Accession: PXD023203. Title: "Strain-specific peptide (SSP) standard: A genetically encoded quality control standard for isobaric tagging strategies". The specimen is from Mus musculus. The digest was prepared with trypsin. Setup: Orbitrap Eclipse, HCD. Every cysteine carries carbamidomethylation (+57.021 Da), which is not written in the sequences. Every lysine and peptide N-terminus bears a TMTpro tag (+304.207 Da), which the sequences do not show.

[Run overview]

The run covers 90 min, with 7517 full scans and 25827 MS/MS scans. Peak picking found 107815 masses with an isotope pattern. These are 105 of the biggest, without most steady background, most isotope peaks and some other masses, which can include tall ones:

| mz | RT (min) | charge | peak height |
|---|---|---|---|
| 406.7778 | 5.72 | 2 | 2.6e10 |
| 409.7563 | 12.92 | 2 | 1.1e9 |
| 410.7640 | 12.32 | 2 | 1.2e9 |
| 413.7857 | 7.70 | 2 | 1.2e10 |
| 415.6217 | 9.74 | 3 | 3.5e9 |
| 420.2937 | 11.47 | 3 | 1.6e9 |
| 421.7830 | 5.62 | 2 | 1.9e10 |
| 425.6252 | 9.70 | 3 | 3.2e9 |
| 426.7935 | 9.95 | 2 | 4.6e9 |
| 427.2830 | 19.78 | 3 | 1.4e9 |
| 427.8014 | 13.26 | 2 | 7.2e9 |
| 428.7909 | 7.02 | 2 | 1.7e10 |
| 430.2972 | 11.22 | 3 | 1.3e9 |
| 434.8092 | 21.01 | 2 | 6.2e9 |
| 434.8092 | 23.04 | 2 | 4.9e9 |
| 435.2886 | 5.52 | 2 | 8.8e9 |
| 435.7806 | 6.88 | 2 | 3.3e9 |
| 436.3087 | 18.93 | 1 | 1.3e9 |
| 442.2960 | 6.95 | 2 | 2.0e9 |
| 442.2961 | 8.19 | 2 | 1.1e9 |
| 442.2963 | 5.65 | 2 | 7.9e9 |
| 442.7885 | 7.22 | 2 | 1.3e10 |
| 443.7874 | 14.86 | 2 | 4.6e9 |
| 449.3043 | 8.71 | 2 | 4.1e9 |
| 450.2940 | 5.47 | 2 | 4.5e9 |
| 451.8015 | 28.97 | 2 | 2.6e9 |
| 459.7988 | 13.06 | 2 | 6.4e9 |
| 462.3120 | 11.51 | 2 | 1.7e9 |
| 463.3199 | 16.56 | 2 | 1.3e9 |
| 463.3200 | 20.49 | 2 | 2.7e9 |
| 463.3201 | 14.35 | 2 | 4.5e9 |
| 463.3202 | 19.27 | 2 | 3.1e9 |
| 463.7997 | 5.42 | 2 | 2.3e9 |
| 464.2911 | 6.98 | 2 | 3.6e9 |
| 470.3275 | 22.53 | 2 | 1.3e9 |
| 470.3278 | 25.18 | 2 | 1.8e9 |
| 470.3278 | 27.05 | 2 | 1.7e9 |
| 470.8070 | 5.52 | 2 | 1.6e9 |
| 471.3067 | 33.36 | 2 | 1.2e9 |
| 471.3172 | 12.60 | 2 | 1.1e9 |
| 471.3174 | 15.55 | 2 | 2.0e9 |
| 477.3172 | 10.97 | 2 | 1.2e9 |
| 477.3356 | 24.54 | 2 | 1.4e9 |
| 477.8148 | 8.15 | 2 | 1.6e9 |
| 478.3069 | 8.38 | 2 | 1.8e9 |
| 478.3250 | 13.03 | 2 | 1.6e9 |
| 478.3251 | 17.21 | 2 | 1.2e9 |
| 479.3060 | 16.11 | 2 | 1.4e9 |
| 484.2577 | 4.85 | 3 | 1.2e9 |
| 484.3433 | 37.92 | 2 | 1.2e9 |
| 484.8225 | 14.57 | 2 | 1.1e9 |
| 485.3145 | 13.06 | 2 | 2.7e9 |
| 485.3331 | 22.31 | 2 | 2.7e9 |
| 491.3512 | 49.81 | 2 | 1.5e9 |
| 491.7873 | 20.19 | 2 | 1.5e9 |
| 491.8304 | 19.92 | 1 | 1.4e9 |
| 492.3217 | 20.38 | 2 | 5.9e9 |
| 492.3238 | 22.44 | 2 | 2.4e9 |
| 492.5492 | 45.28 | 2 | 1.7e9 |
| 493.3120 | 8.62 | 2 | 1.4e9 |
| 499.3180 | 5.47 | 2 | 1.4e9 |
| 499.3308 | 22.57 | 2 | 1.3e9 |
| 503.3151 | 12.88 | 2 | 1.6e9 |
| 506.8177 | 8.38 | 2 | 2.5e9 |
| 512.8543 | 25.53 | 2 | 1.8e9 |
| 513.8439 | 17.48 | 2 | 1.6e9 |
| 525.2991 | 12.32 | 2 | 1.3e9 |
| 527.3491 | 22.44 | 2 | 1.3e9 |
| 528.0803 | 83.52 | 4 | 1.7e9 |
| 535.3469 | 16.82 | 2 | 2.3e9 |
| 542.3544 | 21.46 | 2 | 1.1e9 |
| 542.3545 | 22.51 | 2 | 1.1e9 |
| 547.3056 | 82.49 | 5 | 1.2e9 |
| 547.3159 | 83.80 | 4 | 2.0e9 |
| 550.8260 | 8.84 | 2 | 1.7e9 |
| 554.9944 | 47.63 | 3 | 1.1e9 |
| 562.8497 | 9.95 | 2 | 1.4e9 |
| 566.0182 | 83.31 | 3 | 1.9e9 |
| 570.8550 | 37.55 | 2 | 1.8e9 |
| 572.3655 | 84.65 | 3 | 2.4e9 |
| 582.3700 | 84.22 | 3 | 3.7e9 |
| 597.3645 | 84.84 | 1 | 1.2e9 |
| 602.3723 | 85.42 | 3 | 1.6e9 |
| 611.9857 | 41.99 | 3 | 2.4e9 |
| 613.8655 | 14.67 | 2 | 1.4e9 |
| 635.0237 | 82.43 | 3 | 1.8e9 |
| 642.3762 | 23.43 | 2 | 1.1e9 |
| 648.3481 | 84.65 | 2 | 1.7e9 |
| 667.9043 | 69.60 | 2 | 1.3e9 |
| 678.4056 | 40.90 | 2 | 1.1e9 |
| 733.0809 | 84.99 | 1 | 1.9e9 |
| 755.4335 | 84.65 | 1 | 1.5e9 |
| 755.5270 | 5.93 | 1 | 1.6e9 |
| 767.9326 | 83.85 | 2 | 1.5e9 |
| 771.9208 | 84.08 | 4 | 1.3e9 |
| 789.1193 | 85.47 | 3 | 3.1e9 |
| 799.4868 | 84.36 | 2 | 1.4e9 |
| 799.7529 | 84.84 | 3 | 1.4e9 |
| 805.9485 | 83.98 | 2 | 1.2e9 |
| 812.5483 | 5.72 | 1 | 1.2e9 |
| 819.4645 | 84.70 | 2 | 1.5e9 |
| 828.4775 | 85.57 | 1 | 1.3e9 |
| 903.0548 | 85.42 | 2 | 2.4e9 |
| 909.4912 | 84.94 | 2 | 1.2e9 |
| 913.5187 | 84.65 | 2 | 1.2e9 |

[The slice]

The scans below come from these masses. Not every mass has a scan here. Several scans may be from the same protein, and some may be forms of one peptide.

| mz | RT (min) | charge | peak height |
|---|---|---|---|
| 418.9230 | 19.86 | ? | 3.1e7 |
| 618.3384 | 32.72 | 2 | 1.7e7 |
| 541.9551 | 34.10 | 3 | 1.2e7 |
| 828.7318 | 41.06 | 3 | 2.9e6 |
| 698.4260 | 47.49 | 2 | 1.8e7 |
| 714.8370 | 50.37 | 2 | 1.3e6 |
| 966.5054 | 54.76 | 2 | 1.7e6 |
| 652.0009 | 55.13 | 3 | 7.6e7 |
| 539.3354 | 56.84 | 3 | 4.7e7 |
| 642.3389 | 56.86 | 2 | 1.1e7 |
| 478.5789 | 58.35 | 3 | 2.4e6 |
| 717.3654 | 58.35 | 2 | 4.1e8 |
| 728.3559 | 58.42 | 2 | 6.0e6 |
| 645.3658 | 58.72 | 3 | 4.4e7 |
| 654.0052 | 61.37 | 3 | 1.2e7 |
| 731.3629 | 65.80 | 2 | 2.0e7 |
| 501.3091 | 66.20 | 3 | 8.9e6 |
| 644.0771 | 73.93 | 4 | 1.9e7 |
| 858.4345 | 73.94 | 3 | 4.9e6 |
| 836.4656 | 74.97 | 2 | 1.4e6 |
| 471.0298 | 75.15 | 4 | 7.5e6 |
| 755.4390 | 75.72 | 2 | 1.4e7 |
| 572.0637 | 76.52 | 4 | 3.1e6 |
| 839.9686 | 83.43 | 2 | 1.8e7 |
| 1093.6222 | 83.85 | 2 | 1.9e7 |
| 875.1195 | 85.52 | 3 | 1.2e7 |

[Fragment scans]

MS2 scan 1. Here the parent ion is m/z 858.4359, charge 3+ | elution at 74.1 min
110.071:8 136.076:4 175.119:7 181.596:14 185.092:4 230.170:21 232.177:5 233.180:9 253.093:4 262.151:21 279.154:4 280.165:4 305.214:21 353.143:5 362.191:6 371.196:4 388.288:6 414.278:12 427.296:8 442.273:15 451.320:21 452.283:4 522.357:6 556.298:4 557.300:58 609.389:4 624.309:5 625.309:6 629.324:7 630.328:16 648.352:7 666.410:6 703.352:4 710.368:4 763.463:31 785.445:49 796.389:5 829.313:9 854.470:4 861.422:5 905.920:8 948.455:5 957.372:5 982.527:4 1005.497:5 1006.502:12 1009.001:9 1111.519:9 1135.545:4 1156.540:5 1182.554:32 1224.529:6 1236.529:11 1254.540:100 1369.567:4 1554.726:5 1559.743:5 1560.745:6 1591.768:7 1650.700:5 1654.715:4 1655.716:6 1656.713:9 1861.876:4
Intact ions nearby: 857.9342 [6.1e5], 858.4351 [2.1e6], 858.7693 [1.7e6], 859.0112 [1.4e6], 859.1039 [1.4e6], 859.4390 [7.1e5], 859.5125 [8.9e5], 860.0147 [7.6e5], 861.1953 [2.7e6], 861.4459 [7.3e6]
Peak identities: 110.071 [imm H]; 136.076 [imm Y]; 279.154 [b2++]; 305.214 [tag ion]; 362.191 [b4-H2O++]; 371.196 [b4++]; 414.278 [a1]; 442.273 [b1]; 451.320 [y1]; 522.357 [y2]; 557.300 [b2]; 609.389 [y3]; 666.410 [y4]; 763.463 [y5]; 796.389 [y12++]; 854.470 [b5]; 905.920 [b13++]; 982.527 [b6]; 1009.001 [y16++]; 1591.768 [y12]
Possible peptides:
- HDPSLQPWSASYDPGSAK with a sodium ion in place of a proton (+21.982 Da); the site is not settled - high
Source protein: Carbonic anhydrase 3 (Ca3, P16015)

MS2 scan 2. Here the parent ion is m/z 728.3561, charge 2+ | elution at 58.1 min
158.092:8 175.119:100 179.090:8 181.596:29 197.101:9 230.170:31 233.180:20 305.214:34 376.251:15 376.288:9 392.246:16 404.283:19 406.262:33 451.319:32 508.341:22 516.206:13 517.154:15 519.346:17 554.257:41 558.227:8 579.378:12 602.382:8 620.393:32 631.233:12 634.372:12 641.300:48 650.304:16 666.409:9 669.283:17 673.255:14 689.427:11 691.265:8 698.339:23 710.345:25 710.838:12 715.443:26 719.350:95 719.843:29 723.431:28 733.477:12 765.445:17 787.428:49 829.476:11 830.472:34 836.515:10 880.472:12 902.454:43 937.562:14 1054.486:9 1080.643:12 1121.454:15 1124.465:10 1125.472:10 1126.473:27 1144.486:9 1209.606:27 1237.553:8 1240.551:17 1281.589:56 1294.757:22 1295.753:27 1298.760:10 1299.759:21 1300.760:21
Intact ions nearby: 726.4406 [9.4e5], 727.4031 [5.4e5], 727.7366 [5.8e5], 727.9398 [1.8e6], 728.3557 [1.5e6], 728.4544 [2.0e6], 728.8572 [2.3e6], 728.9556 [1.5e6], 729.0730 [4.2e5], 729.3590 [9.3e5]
Peak identities: 158.092 [y1-NH3]; 175.119 [y1]; 305.214 [tag ion]; 376.288 [a1]; 404.283 [b1]; 517.154 [internal D(+21.98)DTY]; 554.257 [y4]; 669.283 [y5]; 719.350 [parent-H2O++]; 719.843 [parent-NH3++]; 787.428 [b4]; 902.454 [b5]; 1281.589 [b8]
Possible peptides:
- VVFDDTYDR with a sodium ion in place of a proton (+21.982 Da) (unlocalised) - high
Source protein: Carbonic anhydrase 3 (Ca3, P16015)

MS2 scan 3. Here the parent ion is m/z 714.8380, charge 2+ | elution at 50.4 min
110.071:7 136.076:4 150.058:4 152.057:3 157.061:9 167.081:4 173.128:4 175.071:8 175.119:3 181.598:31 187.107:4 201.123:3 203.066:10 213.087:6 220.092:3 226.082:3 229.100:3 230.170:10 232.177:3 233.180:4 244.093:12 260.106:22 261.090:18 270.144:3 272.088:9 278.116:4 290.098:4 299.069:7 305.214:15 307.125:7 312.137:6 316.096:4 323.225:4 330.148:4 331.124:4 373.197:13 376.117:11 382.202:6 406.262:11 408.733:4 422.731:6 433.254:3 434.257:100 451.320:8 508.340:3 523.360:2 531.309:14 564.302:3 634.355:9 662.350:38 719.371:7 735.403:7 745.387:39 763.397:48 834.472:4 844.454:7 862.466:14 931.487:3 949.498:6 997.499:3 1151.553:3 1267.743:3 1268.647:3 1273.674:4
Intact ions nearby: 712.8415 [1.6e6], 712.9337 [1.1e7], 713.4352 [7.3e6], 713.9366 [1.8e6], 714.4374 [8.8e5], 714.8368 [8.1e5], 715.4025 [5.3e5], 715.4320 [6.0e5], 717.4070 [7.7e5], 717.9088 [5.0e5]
Peak identities: 150.058 [y1]; 157.061 [internal SS-H2O]; 173.128 [internal TV-CO]; 175.071 [internal SS]; 187.107 [internal VS]; 201.123 [internal TV]; 203.066 [internal SD]; 229.100 [internal PM]; 244.093 [internal DQ]; 260.106 [y2-H2O]; 261.090 [y2-NH3]; 272.088 [internal SSD-H2O]; 278.116 [y2]; 290.098 [internal SSD]; 305.214 [tag ion]; 312.137 [internal PMT-H2O]; 330.148 [internal PMT]; 331.124 [internal SDQ]; 376.117 [y3-NH3]; 406.262 [a1]; 434.257 [b1]; 531.309 [b2]; 634.355 [a3]; 662.350 [b3]; 735.403 [a4]; 745.387 [b4-H2O]; 763.397 [b4]; 834.472 [a5]; 844.454 [b5-H2O]; 862.466 [b5]; 931.487 [b6-H2O]; 949.498 [b6]; 1151.553 [b8]
Possible peptides:
- EPMTVSSDQM - very high
Source protein: Carbonic anhydrase 3 (Ca3, P16015)

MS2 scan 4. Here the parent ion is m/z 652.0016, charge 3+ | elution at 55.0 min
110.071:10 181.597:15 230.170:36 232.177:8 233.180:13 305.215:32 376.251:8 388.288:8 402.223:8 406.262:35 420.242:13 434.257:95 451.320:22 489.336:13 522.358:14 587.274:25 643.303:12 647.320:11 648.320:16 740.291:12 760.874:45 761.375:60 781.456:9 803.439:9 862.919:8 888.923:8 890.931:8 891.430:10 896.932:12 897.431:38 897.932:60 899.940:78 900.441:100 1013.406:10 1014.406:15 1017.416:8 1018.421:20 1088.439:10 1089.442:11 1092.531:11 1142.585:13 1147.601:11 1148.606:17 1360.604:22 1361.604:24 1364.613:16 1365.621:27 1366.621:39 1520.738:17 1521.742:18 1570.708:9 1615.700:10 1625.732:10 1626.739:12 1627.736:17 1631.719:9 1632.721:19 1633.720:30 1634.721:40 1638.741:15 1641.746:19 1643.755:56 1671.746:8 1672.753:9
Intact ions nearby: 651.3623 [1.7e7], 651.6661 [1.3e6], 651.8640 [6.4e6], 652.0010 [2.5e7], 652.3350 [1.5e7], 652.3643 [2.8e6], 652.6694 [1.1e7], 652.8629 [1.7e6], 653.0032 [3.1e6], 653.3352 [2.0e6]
Peak identities: 305.215 [tag ion]; 406.262 [a1]; 434.257 [b1]; 451.320 [y1]; 522.358 [y2]; 760.874 [y11++]; 761.375 [y11++ M+1]; 781.456 [y4]; 1092.531 [y7]; 1520.738 [y11]; 1521.742 [y11 M+1]
Possible peptides:
- EPMTVSSDQMAK + a sodium ion in place of a proton (+21.982 Da) (site open) - very low
Source protein: Carbonic anhydrase 3 (Ca3, P16015), if the peptide is right

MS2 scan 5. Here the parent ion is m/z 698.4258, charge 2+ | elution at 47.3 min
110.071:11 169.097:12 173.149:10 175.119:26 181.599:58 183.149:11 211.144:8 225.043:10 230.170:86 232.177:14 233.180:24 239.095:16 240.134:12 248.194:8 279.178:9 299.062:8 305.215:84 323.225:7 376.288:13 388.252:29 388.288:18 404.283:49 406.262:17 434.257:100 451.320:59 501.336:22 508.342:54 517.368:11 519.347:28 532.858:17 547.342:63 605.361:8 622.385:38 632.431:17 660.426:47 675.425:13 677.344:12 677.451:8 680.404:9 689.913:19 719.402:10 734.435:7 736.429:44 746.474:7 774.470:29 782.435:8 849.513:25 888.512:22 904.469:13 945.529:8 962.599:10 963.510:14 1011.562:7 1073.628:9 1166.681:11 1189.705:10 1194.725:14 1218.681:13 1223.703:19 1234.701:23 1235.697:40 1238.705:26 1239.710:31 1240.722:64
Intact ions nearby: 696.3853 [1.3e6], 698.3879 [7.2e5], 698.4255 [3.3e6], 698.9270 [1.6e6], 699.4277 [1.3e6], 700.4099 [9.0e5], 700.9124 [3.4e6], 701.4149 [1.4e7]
Peak identities: 305.215 [tag ion]; 406.262 [a1]; 434.257 [b1]; 451.320 [y1]; 508.342 [y2]; 519.347 [a2]; 547.342 [b2]; 605.361 [y3-NH3]; 622.385 [y3]; 632.431 [a3]; 660.426 [b3]; 689.913 [parent-NH3++]; 719.402 [y4-NH3]; 736.429 [y4]; 746.474 [a4]; 774.470 [b4]; 849.513 [y5]; 888.512 [b5]; 945.529 [b6]; 962.599 [y6]
Possible peptides:
- T(+27.99)ILNNGK - high
Source protein: Carbonic anhydrase 3 (Ca3, P16015)

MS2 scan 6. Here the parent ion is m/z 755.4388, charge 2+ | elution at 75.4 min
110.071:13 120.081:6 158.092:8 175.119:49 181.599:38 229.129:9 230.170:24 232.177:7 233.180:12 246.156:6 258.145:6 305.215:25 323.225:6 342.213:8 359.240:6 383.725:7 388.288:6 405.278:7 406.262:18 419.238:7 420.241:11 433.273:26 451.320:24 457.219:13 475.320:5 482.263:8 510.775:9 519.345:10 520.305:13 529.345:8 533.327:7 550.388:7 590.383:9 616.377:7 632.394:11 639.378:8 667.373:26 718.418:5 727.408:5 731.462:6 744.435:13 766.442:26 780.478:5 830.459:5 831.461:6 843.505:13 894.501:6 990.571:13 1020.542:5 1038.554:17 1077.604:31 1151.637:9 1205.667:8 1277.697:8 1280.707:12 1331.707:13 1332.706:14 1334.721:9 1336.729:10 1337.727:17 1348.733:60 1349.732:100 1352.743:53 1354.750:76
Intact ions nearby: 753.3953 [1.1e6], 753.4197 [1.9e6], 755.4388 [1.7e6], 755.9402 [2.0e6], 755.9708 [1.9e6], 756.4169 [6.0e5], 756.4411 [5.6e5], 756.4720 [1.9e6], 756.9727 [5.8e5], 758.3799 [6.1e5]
Peak identities: 120.081 [imm F]; 158.092 [y1-NH3]; 175.119 [y1]; 229.129 [y2-NH3]; 246.156 [y2]; 258.145 [internal SGL]; 305.215 [tag ion]; 342.213 [y3-NH3]; 359.240 [y3]; 405.278 [a1]; 433.273 [b1]; 520.305 [b2]; 529.345 [y5]; 616.377 [y6]; 639.378 [a3]; 667.373 [b3]; 727.408 [y7-NH3]; 744.435 [y7]; 766.442 [b4]; 843.505 [y8]; 894.501 [b5]; 990.571 [y9]; 1020.542 [b7-H2O]; 1038.554 [b7]; 1077.604 [y10]; 1151.637 [b8]
Possible peptides:
- QSFVQSGLLAR - very high
Source protein: Tetratricopeptide repeat protein 36 (Ttc36, Q8VBW8)

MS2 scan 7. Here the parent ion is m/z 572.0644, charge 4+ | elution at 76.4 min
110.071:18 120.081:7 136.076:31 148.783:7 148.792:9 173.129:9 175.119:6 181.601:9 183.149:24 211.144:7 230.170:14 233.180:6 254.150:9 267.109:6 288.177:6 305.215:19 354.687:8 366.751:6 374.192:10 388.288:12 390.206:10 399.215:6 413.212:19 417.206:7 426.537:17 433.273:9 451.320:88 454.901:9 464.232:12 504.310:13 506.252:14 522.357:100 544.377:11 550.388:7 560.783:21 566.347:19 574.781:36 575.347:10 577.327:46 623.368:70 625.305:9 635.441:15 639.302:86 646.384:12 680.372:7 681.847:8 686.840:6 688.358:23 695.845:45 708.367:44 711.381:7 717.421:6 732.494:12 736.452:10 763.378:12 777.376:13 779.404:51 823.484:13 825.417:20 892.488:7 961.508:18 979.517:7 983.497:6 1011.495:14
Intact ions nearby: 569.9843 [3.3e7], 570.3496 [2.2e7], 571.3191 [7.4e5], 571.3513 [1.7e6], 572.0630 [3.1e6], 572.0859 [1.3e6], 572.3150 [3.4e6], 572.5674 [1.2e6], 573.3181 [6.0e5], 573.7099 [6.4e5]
Peak identities: 110.071 [imm H]; 136.076 [imm Y]; 183.149 [internal PI-CO]; 211.144 [internal PI]; 267.109 [internal HE]; 305.215 [tag ion]; 366.751 [y4++]; 413.212 [b5++]; 426.537 [b8+++]; 451.320 [y1]; 464.232 [b9+++]; 506.252 [b6++]; 522.357 [y2]; 574.781 [b7++]; 635.441 [y3]; 639.302 [b8++]; 686.840 [b9-H2O++]; 688.358 [b4]; 695.845 [b9++]; 732.494 [y4]; 777.376 [b10++]; 825.417 [b5]; 983.497 [a6]; 1011.495 [b6]
Possible peptides:
- NGPDHWHELYPIAK - very high
Source protein: Carbonic anhydrase 3 (Ca3, P16015)

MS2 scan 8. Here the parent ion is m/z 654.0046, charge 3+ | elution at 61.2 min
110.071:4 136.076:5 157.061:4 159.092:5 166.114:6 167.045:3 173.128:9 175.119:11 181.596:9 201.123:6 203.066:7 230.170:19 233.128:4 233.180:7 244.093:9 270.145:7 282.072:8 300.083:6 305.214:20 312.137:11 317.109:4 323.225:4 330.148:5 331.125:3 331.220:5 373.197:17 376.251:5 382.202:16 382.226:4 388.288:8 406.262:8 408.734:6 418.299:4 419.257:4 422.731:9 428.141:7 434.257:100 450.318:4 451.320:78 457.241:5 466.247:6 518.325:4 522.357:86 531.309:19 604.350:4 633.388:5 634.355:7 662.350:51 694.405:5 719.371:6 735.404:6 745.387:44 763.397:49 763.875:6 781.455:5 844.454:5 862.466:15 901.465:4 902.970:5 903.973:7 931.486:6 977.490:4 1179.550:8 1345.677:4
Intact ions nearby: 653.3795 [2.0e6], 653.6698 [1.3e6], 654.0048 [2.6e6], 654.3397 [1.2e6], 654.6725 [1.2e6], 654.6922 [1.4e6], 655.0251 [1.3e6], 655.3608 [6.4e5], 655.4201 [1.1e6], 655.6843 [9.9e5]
Peak identities: 173.128 [internal TV-CO]; 201.123 [internal TV]; 203.066 [internal SS(+27.99)]; 244.093 [internal DQ]; 305.214 [tag ion]; 312.137 [internal PMT-H2O]; 330.148 [internal PMT]; 406.262 [a1]; 434.257 [b1]; 451.320 [y1]; 522.357 [y2]; 531.309 [b2]; 634.355 [a3]; 662.350 [b3]; 735.404 [a4]; 745.387 [b4-H2O]; 763.397 [b4]; 763.875 [y11++]; 781.455 [y4]; 844.454 [b5-H2O]; 862.466 [b5]; 931.486 [b6-H2O]; 1179.550 [b8]
Possible peptides:
- EPMTVSS(+27.99)DQMAK - low
- EPMTVS(+27.99)SDQMAK - low
The peaks do not settle the modification site.
Source protein: Carbonic anhydrase 3 (Ca3, P16015)

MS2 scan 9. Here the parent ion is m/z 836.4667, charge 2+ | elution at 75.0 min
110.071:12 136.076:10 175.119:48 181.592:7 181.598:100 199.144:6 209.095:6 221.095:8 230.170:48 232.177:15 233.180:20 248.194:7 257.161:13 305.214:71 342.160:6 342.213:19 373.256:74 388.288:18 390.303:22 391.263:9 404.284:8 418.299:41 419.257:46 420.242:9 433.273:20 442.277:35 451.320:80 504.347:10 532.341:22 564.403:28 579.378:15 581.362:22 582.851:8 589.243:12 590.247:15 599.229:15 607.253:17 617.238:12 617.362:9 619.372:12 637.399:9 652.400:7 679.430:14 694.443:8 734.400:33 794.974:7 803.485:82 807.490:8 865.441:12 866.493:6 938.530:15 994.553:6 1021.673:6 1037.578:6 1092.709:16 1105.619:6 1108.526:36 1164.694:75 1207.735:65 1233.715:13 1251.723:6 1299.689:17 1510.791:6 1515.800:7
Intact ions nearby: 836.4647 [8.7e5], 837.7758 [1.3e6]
Peak identities: 305.214 [tag ion]; 391.263 [a1]; 419.257 [b1]; 451.320 [y1]; 504.347 [a2]; 532.341 [b2]; 564.403 [y2]; 619.372 [b3]; 679.430 [y3]; 734.400 [b4]; 807.490 [y4]; 865.441 [b5]; 938.530 [y5]; 1108.526 [b7]
Possible peptides:
- NLSDMQDLK - very high
Source protein: ATP-binding cassette sub-family A member 6 (Abca6, Q8K441)

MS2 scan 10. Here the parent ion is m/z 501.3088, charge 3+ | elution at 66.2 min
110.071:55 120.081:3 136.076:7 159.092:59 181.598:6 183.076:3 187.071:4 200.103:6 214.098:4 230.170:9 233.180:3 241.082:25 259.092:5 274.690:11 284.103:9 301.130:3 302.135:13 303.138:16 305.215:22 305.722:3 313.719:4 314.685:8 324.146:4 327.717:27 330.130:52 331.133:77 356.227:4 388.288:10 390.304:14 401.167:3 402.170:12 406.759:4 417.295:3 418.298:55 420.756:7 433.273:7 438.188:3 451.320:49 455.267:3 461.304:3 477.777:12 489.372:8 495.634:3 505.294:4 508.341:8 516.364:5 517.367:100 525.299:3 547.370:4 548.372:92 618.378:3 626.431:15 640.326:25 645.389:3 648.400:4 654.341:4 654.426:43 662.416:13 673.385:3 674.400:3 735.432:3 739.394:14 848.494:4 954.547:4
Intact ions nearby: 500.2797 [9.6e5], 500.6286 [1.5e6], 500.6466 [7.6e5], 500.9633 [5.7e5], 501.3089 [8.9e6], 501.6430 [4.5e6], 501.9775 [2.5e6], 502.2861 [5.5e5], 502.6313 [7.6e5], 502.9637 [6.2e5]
Peak identities: 110.071 [imm H]; 159.092 [imm W]; 274.690 [y2++]; 301.130 [internal WN]; 305.215 [tag ion]; 324.146 [internal HW]; 327.717 [b3++]; 390.304 [a1]; 418.298 [b1]; 420.756 [b4++]; 438.188 [internal HWN]; 451.320 [y1]; 477.777 [b5++]; 489.372 [a2]; 495.634 [parent-NH3+++]; 517.367 [b2]; 548.372 [y2]; 626.431 [a3]; 645.389 [y3-NH3]; 654.426 [b3]; 662.416 [y3]; 848.494 [y4]; 954.547 [b5]
Possible peptides:
- LVHWNPK - very high
Source protein: Carbonic anhydrase 3 (Ca3, P16015)

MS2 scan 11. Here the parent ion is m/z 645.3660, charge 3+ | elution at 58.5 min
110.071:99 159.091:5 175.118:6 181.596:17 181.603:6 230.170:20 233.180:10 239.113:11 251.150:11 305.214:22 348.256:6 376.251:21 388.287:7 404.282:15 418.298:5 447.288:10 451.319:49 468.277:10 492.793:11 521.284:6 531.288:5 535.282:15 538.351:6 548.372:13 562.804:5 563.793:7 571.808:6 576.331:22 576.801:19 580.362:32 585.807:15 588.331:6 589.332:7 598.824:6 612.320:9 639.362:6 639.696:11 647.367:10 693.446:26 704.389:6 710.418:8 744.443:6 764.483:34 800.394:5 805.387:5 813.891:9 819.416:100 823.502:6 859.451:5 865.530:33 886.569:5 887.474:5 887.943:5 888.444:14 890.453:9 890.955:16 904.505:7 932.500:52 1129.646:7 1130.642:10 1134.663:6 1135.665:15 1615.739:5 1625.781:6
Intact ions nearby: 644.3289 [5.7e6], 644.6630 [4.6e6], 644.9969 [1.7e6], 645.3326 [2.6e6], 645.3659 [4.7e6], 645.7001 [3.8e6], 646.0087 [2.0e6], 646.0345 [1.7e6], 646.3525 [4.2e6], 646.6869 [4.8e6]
Peak identities: 110.071 [imm H]; 239.113 [internal HT]; 251.150 [internal LH]; 305.214 [tag ion]; 348.256 [a1]; 376.251 [b1]; 447.288 [b2]; 451.319 [y1]; 492.793 [y6-H2O++]; 535.282 [b8++]; 576.331 [b3]; 576.801 [b9-H2O++]; 580.362 [y2]; 585.807 [b9++]; 612.320 [b10-H2O++]; 639.362 [parent-H2O+++]; 639.696 [parent-NH3+++]; 647.367 [b4]; 693.446 [y3]; 704.389 [b5]; 764.483 [y4]; 819.416 [b6]; 865.530 [y5]; 904.505 [a7]; 932.500 [b7]
Possible peptides:
- AAEAGDLHTALEK - very high
Source protein: Tetratricopeptide repeat protein 36 (Ttc36, Q8VBW8)

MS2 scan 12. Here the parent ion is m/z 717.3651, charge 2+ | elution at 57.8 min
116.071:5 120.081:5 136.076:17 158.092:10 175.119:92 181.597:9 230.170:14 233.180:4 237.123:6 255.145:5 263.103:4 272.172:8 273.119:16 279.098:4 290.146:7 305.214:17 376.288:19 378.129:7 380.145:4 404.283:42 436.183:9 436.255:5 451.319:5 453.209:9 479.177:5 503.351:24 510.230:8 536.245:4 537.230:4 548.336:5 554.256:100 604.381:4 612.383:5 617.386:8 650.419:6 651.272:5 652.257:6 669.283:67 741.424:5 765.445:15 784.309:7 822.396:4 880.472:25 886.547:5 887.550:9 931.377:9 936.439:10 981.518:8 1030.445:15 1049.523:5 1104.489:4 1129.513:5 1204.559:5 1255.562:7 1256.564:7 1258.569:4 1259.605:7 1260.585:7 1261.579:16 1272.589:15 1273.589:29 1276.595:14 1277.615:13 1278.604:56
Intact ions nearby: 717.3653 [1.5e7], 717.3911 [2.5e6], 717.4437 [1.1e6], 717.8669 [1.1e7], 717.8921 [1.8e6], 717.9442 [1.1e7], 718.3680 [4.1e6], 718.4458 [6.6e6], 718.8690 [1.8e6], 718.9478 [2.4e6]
Against scan 2, the neutral mass is about 21.98 Da lighter. Recurring here: that scan's b1, y1, y4 and y5. Shifted by that mass: that scan's b4 to 765.445, b5 to 880.472, b8 to 1259.605.
Peak identities: 120.081 [imm F]; 136.076 [imm Y]; 158.092 [y1-NH3]; 175.119 [y1]; 263.103 [internal FD]; 273.119 [y2-NH3]; 279.098 [internal YD]; 290.146 [y2]; 305.214 [tag ion]; 376.288 [a1]; 378.129 [internal FDD]; 380.145 [internal DTY]; 404.283 [b1]; 436.183 [y3-NH3]; 453.209 [y3]; 479.177 [internal FDDT]; 503.351 [b2]; 536.245 [y4-H2O]; 537.230 [y4-NH3]; 554.256 [y4]; 650.419 [b3]; 651.272 [y5-H2O]; 652.257 [y5-NH3]; 669.283 [y5]; 765.445 [b4]; 784.309 [y6]; 880.472 [b5]; 931.377 [y7]; 981.518 [b6]; 1030.445 [y8]; 1259.605 [b8]
Possible peptides:
- VVFDDTYDR - very high
Source protein: Carbonic anhydrase 3 (Ca3, P16015)

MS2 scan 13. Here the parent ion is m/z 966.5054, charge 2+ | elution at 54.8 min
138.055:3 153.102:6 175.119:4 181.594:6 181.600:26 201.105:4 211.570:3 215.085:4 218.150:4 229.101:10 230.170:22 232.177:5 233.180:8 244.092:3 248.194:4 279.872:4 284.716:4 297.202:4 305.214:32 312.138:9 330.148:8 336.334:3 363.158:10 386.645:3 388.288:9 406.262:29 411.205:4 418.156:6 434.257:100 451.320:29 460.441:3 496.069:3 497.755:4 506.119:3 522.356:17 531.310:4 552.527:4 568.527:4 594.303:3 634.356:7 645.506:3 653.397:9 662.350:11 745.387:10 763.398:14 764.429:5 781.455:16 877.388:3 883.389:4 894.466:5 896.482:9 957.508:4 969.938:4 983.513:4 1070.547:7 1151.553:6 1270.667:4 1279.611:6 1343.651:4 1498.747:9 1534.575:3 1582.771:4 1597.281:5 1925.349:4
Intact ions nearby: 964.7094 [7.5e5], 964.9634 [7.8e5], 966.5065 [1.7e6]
Compared with scan 3, this peptide measures about 503.33 Da heavier. The peaks in common include that scan's b1, b2, b3, b4 and b8. Moved by the same mass: that scan's y1 to 653.397 (y3 here), y2 to 781.455 (y4 here).
Peak identities: 201.105 [internal PM-CO]; 229.101 [internal PM]; 244.092 [internal DQ]; 305.214 [tag ion]; 312.138 [internal PMT-H2O]; 330.148 [internal PMT]; 406.262 [a1]; 418.156 [internal SSDQ]; 434.257 [b1]; 451.320 [y1]; 522.356 [y2]; 531.310 [b2]; 634.356 [a3]; 653.397 [y3]; 662.350 [b3]; 745.387 [b4-H2O]; 763.398 [b4]; 764.429 [y4-NH3]; 781.455 [y4]; 896.482 [y5]; 957.508 [parent-H2O++]; 983.513 [y6]; 1070.547 [y7]; 1151.553 [b8]; 1270.667 [y9]; 1279.611 [b9]; 1498.747 [y11]
Possible peptides:
- EPMTVSSDQMAK - very high
Source protein: Carbonic anhydrase 3 (Ca3, P16015)

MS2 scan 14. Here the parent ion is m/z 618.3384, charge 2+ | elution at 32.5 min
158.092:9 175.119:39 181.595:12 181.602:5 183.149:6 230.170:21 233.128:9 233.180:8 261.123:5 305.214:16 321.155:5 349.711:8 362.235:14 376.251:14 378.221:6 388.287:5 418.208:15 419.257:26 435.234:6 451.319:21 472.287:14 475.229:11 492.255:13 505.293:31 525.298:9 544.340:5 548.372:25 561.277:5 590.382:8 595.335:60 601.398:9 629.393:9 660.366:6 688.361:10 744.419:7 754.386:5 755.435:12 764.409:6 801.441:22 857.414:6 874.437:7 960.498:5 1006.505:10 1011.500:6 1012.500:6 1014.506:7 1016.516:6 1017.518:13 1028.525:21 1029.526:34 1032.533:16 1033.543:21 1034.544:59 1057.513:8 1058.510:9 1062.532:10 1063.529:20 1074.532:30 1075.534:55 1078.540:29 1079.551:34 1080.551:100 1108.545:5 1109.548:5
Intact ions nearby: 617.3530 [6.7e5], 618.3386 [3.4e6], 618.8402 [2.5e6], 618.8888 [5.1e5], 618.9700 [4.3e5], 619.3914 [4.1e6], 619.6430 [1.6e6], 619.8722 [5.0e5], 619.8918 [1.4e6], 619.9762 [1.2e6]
Peak identities: 158.092 [y1-NH3]; 175.119 [y1]; 305.214 [tag ion]; 321.155 [y2-NH3]; 362.235 [b1]; 418.208 [y3-NH3]; 419.257 [b2]; 435.234 [y3]; 475.229 [y4-NH3]; 492.255 [y4]; 601.398 [a4]; 629.393 [b4]; 744.419 [b5]; 801.441 [b6]; 857.414 [y8-NH3]; 874.437 [y8]
Possible peptides:
- GGPLS(+27.99)GPYR - high
Source protein: Carbonic anhydrase 3 (Ca3, P16015)

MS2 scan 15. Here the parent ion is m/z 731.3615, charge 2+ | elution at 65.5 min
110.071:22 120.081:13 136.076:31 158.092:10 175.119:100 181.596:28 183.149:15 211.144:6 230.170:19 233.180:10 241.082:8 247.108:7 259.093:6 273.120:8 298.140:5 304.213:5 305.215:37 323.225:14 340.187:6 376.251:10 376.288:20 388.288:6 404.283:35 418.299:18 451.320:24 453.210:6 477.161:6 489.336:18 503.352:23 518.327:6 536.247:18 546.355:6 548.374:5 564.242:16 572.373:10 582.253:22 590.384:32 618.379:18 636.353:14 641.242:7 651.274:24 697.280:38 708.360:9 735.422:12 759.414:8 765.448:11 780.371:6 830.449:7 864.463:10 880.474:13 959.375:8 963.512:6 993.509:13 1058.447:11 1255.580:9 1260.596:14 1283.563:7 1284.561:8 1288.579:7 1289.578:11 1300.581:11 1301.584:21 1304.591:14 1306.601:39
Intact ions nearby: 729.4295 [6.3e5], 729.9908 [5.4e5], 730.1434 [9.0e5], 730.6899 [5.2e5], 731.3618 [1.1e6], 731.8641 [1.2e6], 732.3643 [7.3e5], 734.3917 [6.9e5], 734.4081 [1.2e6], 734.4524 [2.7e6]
Compared with scan 12, this peptide measures about 27.99 Da heavier. Shared peaks include that scan's b1, b2, b4, b5, y1 and y3. Moved by the same mass: that scan's y4 to 582.253, y5 to 697.280, y7 to 959.375, y8 to 1058.447.
Peak identities: 120.081 [imm F]; 136.076 [imm Y]; 158.092 [y1-NH3]; 175.119 [y1]; 273.120 [y2-NH3]; 305.215 [tag ion]; 376.288 [a1]; 404.283 [b1]; 453.210 [y3]; 503.352 [b2]; 564.242 [y4-H2O]; 582.253 [y4]; 697.280 [y5]; 765.448 [b4]; 880.474 [b5]; 959.375 [y7]; 1058.447 [y8]
Possible peptides:
- VVFDDT(+27.99)YDR - high
Source protein: Carbonic anhydrase 3 (Ca3, P16015)

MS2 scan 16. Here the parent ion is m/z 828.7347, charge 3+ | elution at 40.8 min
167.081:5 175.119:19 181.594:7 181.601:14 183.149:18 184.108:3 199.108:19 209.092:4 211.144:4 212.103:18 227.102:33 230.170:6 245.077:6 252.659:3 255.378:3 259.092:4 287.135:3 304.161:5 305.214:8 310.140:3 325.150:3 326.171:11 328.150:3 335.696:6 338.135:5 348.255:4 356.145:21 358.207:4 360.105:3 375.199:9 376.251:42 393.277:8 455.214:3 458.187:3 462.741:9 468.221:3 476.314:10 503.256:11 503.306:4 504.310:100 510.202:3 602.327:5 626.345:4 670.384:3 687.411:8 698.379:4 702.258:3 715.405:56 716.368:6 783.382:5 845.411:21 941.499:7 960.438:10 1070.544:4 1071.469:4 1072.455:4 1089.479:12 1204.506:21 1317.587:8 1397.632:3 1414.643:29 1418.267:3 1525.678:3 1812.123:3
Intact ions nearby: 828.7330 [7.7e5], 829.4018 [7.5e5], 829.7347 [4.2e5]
Peak identities: 175.119 [y1]; 183.149 [internal PI-CO]; 184.108 [internal PN-CO]; 199.108 [internal PE-CO]; 209.092 [internal PE-H2O]; 211.144 [internal PI]; 212.103 [internal PN]; 227.102 [internal PE]; 245.077 [internal DE]; 259.092 [internal EE]; 287.135 [y2-NH3]; 304.161 [y2]; 305.214 [tag ion]; 326.171 [internal PID]; 338.135 [internal PEE-H2O]; 348.255 [a1]; 356.145 [internal PEE]; 360.105 [internal DED]; 375.199 [y3]; 376.251 [b1]; 455.214 [internal EPID]; 458.187 [internal DENV]; 476.314 [a2]; 503.256 [y4]; 504.310 [b2]; 602.327 [y5]; 687.411 [a4]; 698.379 [b4-NH3]; 715.405 [b4]; 716.368 [y6]; 845.411 [y7]; 941.499 [b6]; 960.438 [y8]; 1070.544 [b7]; 1071.469 [y9-H2O]; 1072.455 [y9-NH3]; 1089.479 [y9]; 1204.506 [y10]; 1317.587 [y11]; 1414.643 [y12]; 1525.678 [y13-H2O]
Possible peptides:
- AQPNPEEPIDEDENVQAER - very high
Source protein: ATP-binding cassette sub-family A member 6 (Abca6, Q8K441)

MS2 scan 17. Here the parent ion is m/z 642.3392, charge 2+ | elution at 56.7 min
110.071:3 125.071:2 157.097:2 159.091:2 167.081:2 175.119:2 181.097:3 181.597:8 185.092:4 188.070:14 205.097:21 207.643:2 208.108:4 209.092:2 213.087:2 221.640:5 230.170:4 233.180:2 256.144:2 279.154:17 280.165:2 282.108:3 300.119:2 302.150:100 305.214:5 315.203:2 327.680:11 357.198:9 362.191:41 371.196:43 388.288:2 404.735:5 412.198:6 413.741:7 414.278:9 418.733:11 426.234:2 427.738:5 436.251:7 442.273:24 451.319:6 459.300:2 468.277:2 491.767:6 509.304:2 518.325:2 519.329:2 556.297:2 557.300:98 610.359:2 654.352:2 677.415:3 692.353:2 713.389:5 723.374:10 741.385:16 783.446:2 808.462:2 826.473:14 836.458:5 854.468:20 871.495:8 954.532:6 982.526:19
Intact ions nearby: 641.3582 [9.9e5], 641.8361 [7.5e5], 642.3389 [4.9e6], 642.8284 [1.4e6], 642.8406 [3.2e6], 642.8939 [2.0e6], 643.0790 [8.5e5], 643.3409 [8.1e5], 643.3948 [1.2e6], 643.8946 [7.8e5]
Against scan 1, the neutral mass is about 1289.62 Da lighter. Recurring here: scan 1's b1, b2, b4++, b5 and b6. Moved by the same mass: scan 1's y12 to 302.150 (y2 here).
Peak identities: 110.071 [imm H]; 157.097 [internal PS-CO]; 159.091 [imm W]; 167.081 [internal PS-H2O]; 185.092 [internal PS]; 205.097 [y1]; 213.087 [internal DP]; 282.108 [internal DPS-H2O]; 300.119 [internal DPS]; 302.150 [y2]; 305.214 [tag ion]; 362.191 [b4-H2O++]; 371.196 [b4++]; 412.198 [y3-H2O]; 414.278 [a1]; 418.733 [b5-H2O++]; 426.234 [internal PSLQ]; 427.738 [b5++]; 442.273 [b1]; 491.767 [b6++]; 557.300 [b2]; 654.352 [b3]; 713.389 [a4]; 723.374 [b4-H2O]; 741.385 [b4]; 826.473 [a5]; 836.458 [b5-H2O]; 854.468 [b5]; 954.532 [a6]; 982.526 [b6]
Possible peptides:
- HDPSLQPW - very high
Source protein: Carbonic anhydrase 3 (Ca3, P16015)

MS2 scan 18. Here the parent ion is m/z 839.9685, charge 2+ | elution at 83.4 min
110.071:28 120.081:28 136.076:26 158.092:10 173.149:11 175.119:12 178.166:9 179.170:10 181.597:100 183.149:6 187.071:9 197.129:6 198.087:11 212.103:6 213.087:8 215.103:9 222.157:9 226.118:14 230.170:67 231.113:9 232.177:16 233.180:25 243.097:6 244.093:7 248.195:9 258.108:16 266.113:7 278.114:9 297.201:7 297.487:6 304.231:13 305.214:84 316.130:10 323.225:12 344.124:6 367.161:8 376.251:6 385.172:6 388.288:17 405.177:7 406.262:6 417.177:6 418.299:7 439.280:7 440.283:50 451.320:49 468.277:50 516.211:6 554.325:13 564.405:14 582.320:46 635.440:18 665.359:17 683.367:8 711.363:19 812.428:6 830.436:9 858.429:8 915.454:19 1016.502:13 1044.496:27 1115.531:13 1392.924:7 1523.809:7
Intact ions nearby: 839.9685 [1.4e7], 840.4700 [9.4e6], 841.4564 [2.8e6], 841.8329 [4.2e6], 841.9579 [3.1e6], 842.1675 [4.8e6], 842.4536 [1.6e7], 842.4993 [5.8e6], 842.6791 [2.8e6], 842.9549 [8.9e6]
Peak identities: 120.081 [imm F]; 136.076 [imm Y]; 258.108 [internal GEA]; 305.214 [tag ion]; 405.177 [internal FGEA]; 440.283 [a1]; 451.320 [y1]; 468.277 [b1]; 554.325 [a2]; 564.405 [y2]; 582.320 [b2]; 635.440 [y3]; 683.367 [a3]; 711.363 [b3]; 830.436 [a4]; 858.429 [b4]; 915.454 [b5]; 1016.502 [a6]; 1044.496 [b6]; 1115.531 [b7]
Possible peptides:
- YNT(+27.99)FGEALK - low
Source protein: Carbonic anhydrase 3 (Ca3, P16015), if the peptide is right

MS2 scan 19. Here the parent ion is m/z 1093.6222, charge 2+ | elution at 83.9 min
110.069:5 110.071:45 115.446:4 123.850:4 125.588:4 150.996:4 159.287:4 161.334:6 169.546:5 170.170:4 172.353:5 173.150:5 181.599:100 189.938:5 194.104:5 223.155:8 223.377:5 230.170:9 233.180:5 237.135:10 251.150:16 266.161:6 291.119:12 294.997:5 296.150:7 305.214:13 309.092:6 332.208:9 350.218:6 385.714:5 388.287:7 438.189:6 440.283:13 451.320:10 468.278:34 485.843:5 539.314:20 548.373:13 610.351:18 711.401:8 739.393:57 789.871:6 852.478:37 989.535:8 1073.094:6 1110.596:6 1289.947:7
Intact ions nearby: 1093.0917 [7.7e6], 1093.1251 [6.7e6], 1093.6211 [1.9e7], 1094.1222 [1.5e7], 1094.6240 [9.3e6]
Peak identities: 110.071 [imm H]; 223.155 [internal LH-CO]; 237.135 [internal VH]; 251.150 [internal LH]; 305.214 [tag ion]; 350.218 [internal HLV]; 438.189 [internal HWN]; 440.283 [a1]; 451.320 [y1]; 468.278 [b1]; 539.314 [b2]; 548.373 [y2]; 610.351 [b3]; 711.401 [a4]; 739.393 [b4]; 852.478 [b5]; 989.535 [b6]
Possible peptides:
- YAAELHLVHWNPK - very high
Source protein: Carbonic anhydrase 3 (Ca3, P16015)

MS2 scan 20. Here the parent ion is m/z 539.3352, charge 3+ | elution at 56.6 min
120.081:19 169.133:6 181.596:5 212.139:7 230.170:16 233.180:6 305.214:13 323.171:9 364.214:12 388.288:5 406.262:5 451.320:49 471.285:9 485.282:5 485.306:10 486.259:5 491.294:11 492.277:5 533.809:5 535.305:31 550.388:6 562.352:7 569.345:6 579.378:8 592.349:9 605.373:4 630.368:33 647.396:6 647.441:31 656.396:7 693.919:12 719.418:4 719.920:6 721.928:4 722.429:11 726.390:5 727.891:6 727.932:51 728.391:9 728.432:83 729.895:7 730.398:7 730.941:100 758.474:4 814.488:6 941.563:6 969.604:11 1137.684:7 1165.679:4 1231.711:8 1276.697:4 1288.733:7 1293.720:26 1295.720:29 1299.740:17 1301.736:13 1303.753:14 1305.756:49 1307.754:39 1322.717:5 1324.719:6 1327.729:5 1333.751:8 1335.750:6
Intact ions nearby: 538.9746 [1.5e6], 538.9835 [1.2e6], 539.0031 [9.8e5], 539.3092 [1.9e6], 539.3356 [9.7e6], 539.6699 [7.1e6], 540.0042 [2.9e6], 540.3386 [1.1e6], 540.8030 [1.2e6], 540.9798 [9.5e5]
Peak identities: 305.214 [tag ion]; 323.171 [internal PPQ]; 364.214 [b3-NH3++]; 451.320 [y1]; 485.282 [b5++]; 485.306 [y6++]; 491.294 [b1]; 533.809 [b6++]; 550.388 [y2]; 630.368 [b2-NH3]; 647.396 [b2]; 647.441 [y3]; 758.474 [y4-NH3]; 969.604 [y6]; 1137.684 [a7]; 1165.679 [b7]
Possible peptides:
- WRPPQPVK - very high
Source protein: Carbonic anhydrase 3 (Ca3, P16015)

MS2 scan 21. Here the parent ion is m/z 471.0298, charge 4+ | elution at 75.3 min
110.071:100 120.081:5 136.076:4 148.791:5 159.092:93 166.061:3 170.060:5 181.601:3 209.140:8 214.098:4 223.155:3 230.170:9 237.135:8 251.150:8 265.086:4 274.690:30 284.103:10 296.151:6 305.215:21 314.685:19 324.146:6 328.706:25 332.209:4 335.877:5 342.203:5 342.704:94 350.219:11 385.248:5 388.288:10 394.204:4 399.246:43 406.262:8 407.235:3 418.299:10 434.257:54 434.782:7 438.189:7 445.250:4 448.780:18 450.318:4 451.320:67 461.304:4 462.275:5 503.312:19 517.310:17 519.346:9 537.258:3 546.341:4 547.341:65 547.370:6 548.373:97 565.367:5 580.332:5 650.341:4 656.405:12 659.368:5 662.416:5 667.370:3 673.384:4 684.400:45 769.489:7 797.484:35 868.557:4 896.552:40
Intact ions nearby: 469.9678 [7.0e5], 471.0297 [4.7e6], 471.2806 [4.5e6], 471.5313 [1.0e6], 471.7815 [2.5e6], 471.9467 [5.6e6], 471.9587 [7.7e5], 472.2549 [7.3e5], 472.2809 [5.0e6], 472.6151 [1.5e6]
Relative to scan 19, this peptide measures about 305.14 Da lighter. Recurring here: that scan's y1 and y2. Moved by the same mass: that scan's b4 to 434.257 (b1 here), b5 to 547.341 (b2 here), b6 to 684.400 (b3 here).
Peak identities: 110.071 [imm H]; 159.092 [imm W]; 209.140 [internal VH-CO]; 223.155 [internal LH-CO]; 237.135 [internal VH]; 251.150 [internal LH]; 274.690 [y2++]; 296.151 [internal HW-CO]; 305.215 [tag ion]; 324.146 [internal HW]; 342.704 [b3++]; 350.219 [internal HLV]; 399.246 [b4++]; 406.262 [a1]; 407.235 [b7+++]; 434.257 [b1]; 438.189 [internal HWN]; 445.250 [b8+++]; 448.780 [b5++]; 451.320 [y1]; 517.310 [b6++]; 519.346 [a2]; 537.258 [internal VHWN]; 547.341 [b2]; 548.373 [y2]; 656.405 [a3]; 659.368 [y8-NH3++]; 662.416 [y3]; 667.370 [b8++]; 684.400 [b3]; 769.489 [a4]; 797.484 [b4]; 868.557 [a5]; 896.552 [b5]
Possible peptides:
- ELHLVHWNPK - very high
Source protein: Carbonic anhydrase 3 (Ca3, P16015)

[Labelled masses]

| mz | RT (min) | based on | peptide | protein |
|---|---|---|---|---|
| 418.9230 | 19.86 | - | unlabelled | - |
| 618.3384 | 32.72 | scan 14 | GGPLS(+27.99)GPYR | Ca3 |
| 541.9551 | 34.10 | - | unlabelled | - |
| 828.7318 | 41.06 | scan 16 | AQPNPEEPIDEDENVQAER | Abca6 |
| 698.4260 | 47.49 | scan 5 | T(+27.99)ILNNGK | Ca3 |
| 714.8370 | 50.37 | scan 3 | EPMTVSSDQM | Ca3 |
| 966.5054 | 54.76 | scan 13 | EPMTVSSDQMAK | Ca3 |
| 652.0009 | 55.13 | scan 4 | EPMTVSSDQMAK plus a sodium ion in place of a proton (+21.982 Da), site not determined (only a guess) | Ca3, if the peptide is right |
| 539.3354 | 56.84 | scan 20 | WRPPQPVK | Ca3 |
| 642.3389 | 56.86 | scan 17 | HDPSLQPW | Ca3 |
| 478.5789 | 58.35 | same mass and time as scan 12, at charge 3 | VVFDDTYDR | Ca3 |
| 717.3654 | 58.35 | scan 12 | VVFDDTYDR | Ca3 |
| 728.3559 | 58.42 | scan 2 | VVFDDTYDR with a sodium ion in place of a proton (+21.982 Da) (unlocalised) | Ca3 |
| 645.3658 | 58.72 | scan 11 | AAEAGDLHTALEK | Ttc36 |
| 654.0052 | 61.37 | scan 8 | EPMTVSS(+27.99)DQMAK (site uncertain) | Ca3 |
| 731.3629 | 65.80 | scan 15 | VVFDDT(+27.99)YDR | Ca3 |
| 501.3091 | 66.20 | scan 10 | LVHWNPK | Ca3 |
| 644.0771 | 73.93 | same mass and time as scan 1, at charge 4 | HDPSLQPWSASYDPGSAK + a sodium ion in place of a proton (+21.982 Da) (site open) | Ca3 |
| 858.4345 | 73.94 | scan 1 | HDPSLQPWSASYDPGSAK with a sodium ion in place of a proton (+21.982 Da) (unlocalised) | Ca3 |
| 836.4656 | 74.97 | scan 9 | NLSDMQDLK | Abca6 |
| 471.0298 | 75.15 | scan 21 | ELHLVHWNPK | Ca3 |
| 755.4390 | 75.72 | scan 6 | QSFVQSGLLAR | Ttc36 |
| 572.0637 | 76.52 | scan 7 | NGPDHWHELYPIAK | Ca3 |
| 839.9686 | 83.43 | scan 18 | YNT(+27.99)FGEALK (uncertain) | Ca3, if the peptide is right |
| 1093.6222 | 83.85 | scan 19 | YAAELHLVHWNPK | Ca3 |
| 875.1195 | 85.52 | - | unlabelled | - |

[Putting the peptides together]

- Scans 1, 2, 3, 5, 7, 8, 10, 12, 13, 14, 15, 17, 19, 20 and 21: 12 peptides of Carbonic anhydrase 3 (Ca3, P16015). These scans cover residues 11-24, 40-64, 68-76, 81-89, 114-126, 213-224 and 244-251 of its 260 residues. Scans 4 and 18 may belong here too.
- Scans 6 and 11: 2 peptides of Tetratricopeptide repeat protein 36 (Ttc36, Q8VBW8). These scans cover residues 58-70 and 121-131 of its 186 residues.
- Scans 9 and 16: 2 peptides of ATP-binding cassette sub-family A member 6 (Abca6, Q8K441). These scans cover residues 544-552 and 1241-1259 of its 1624 residues.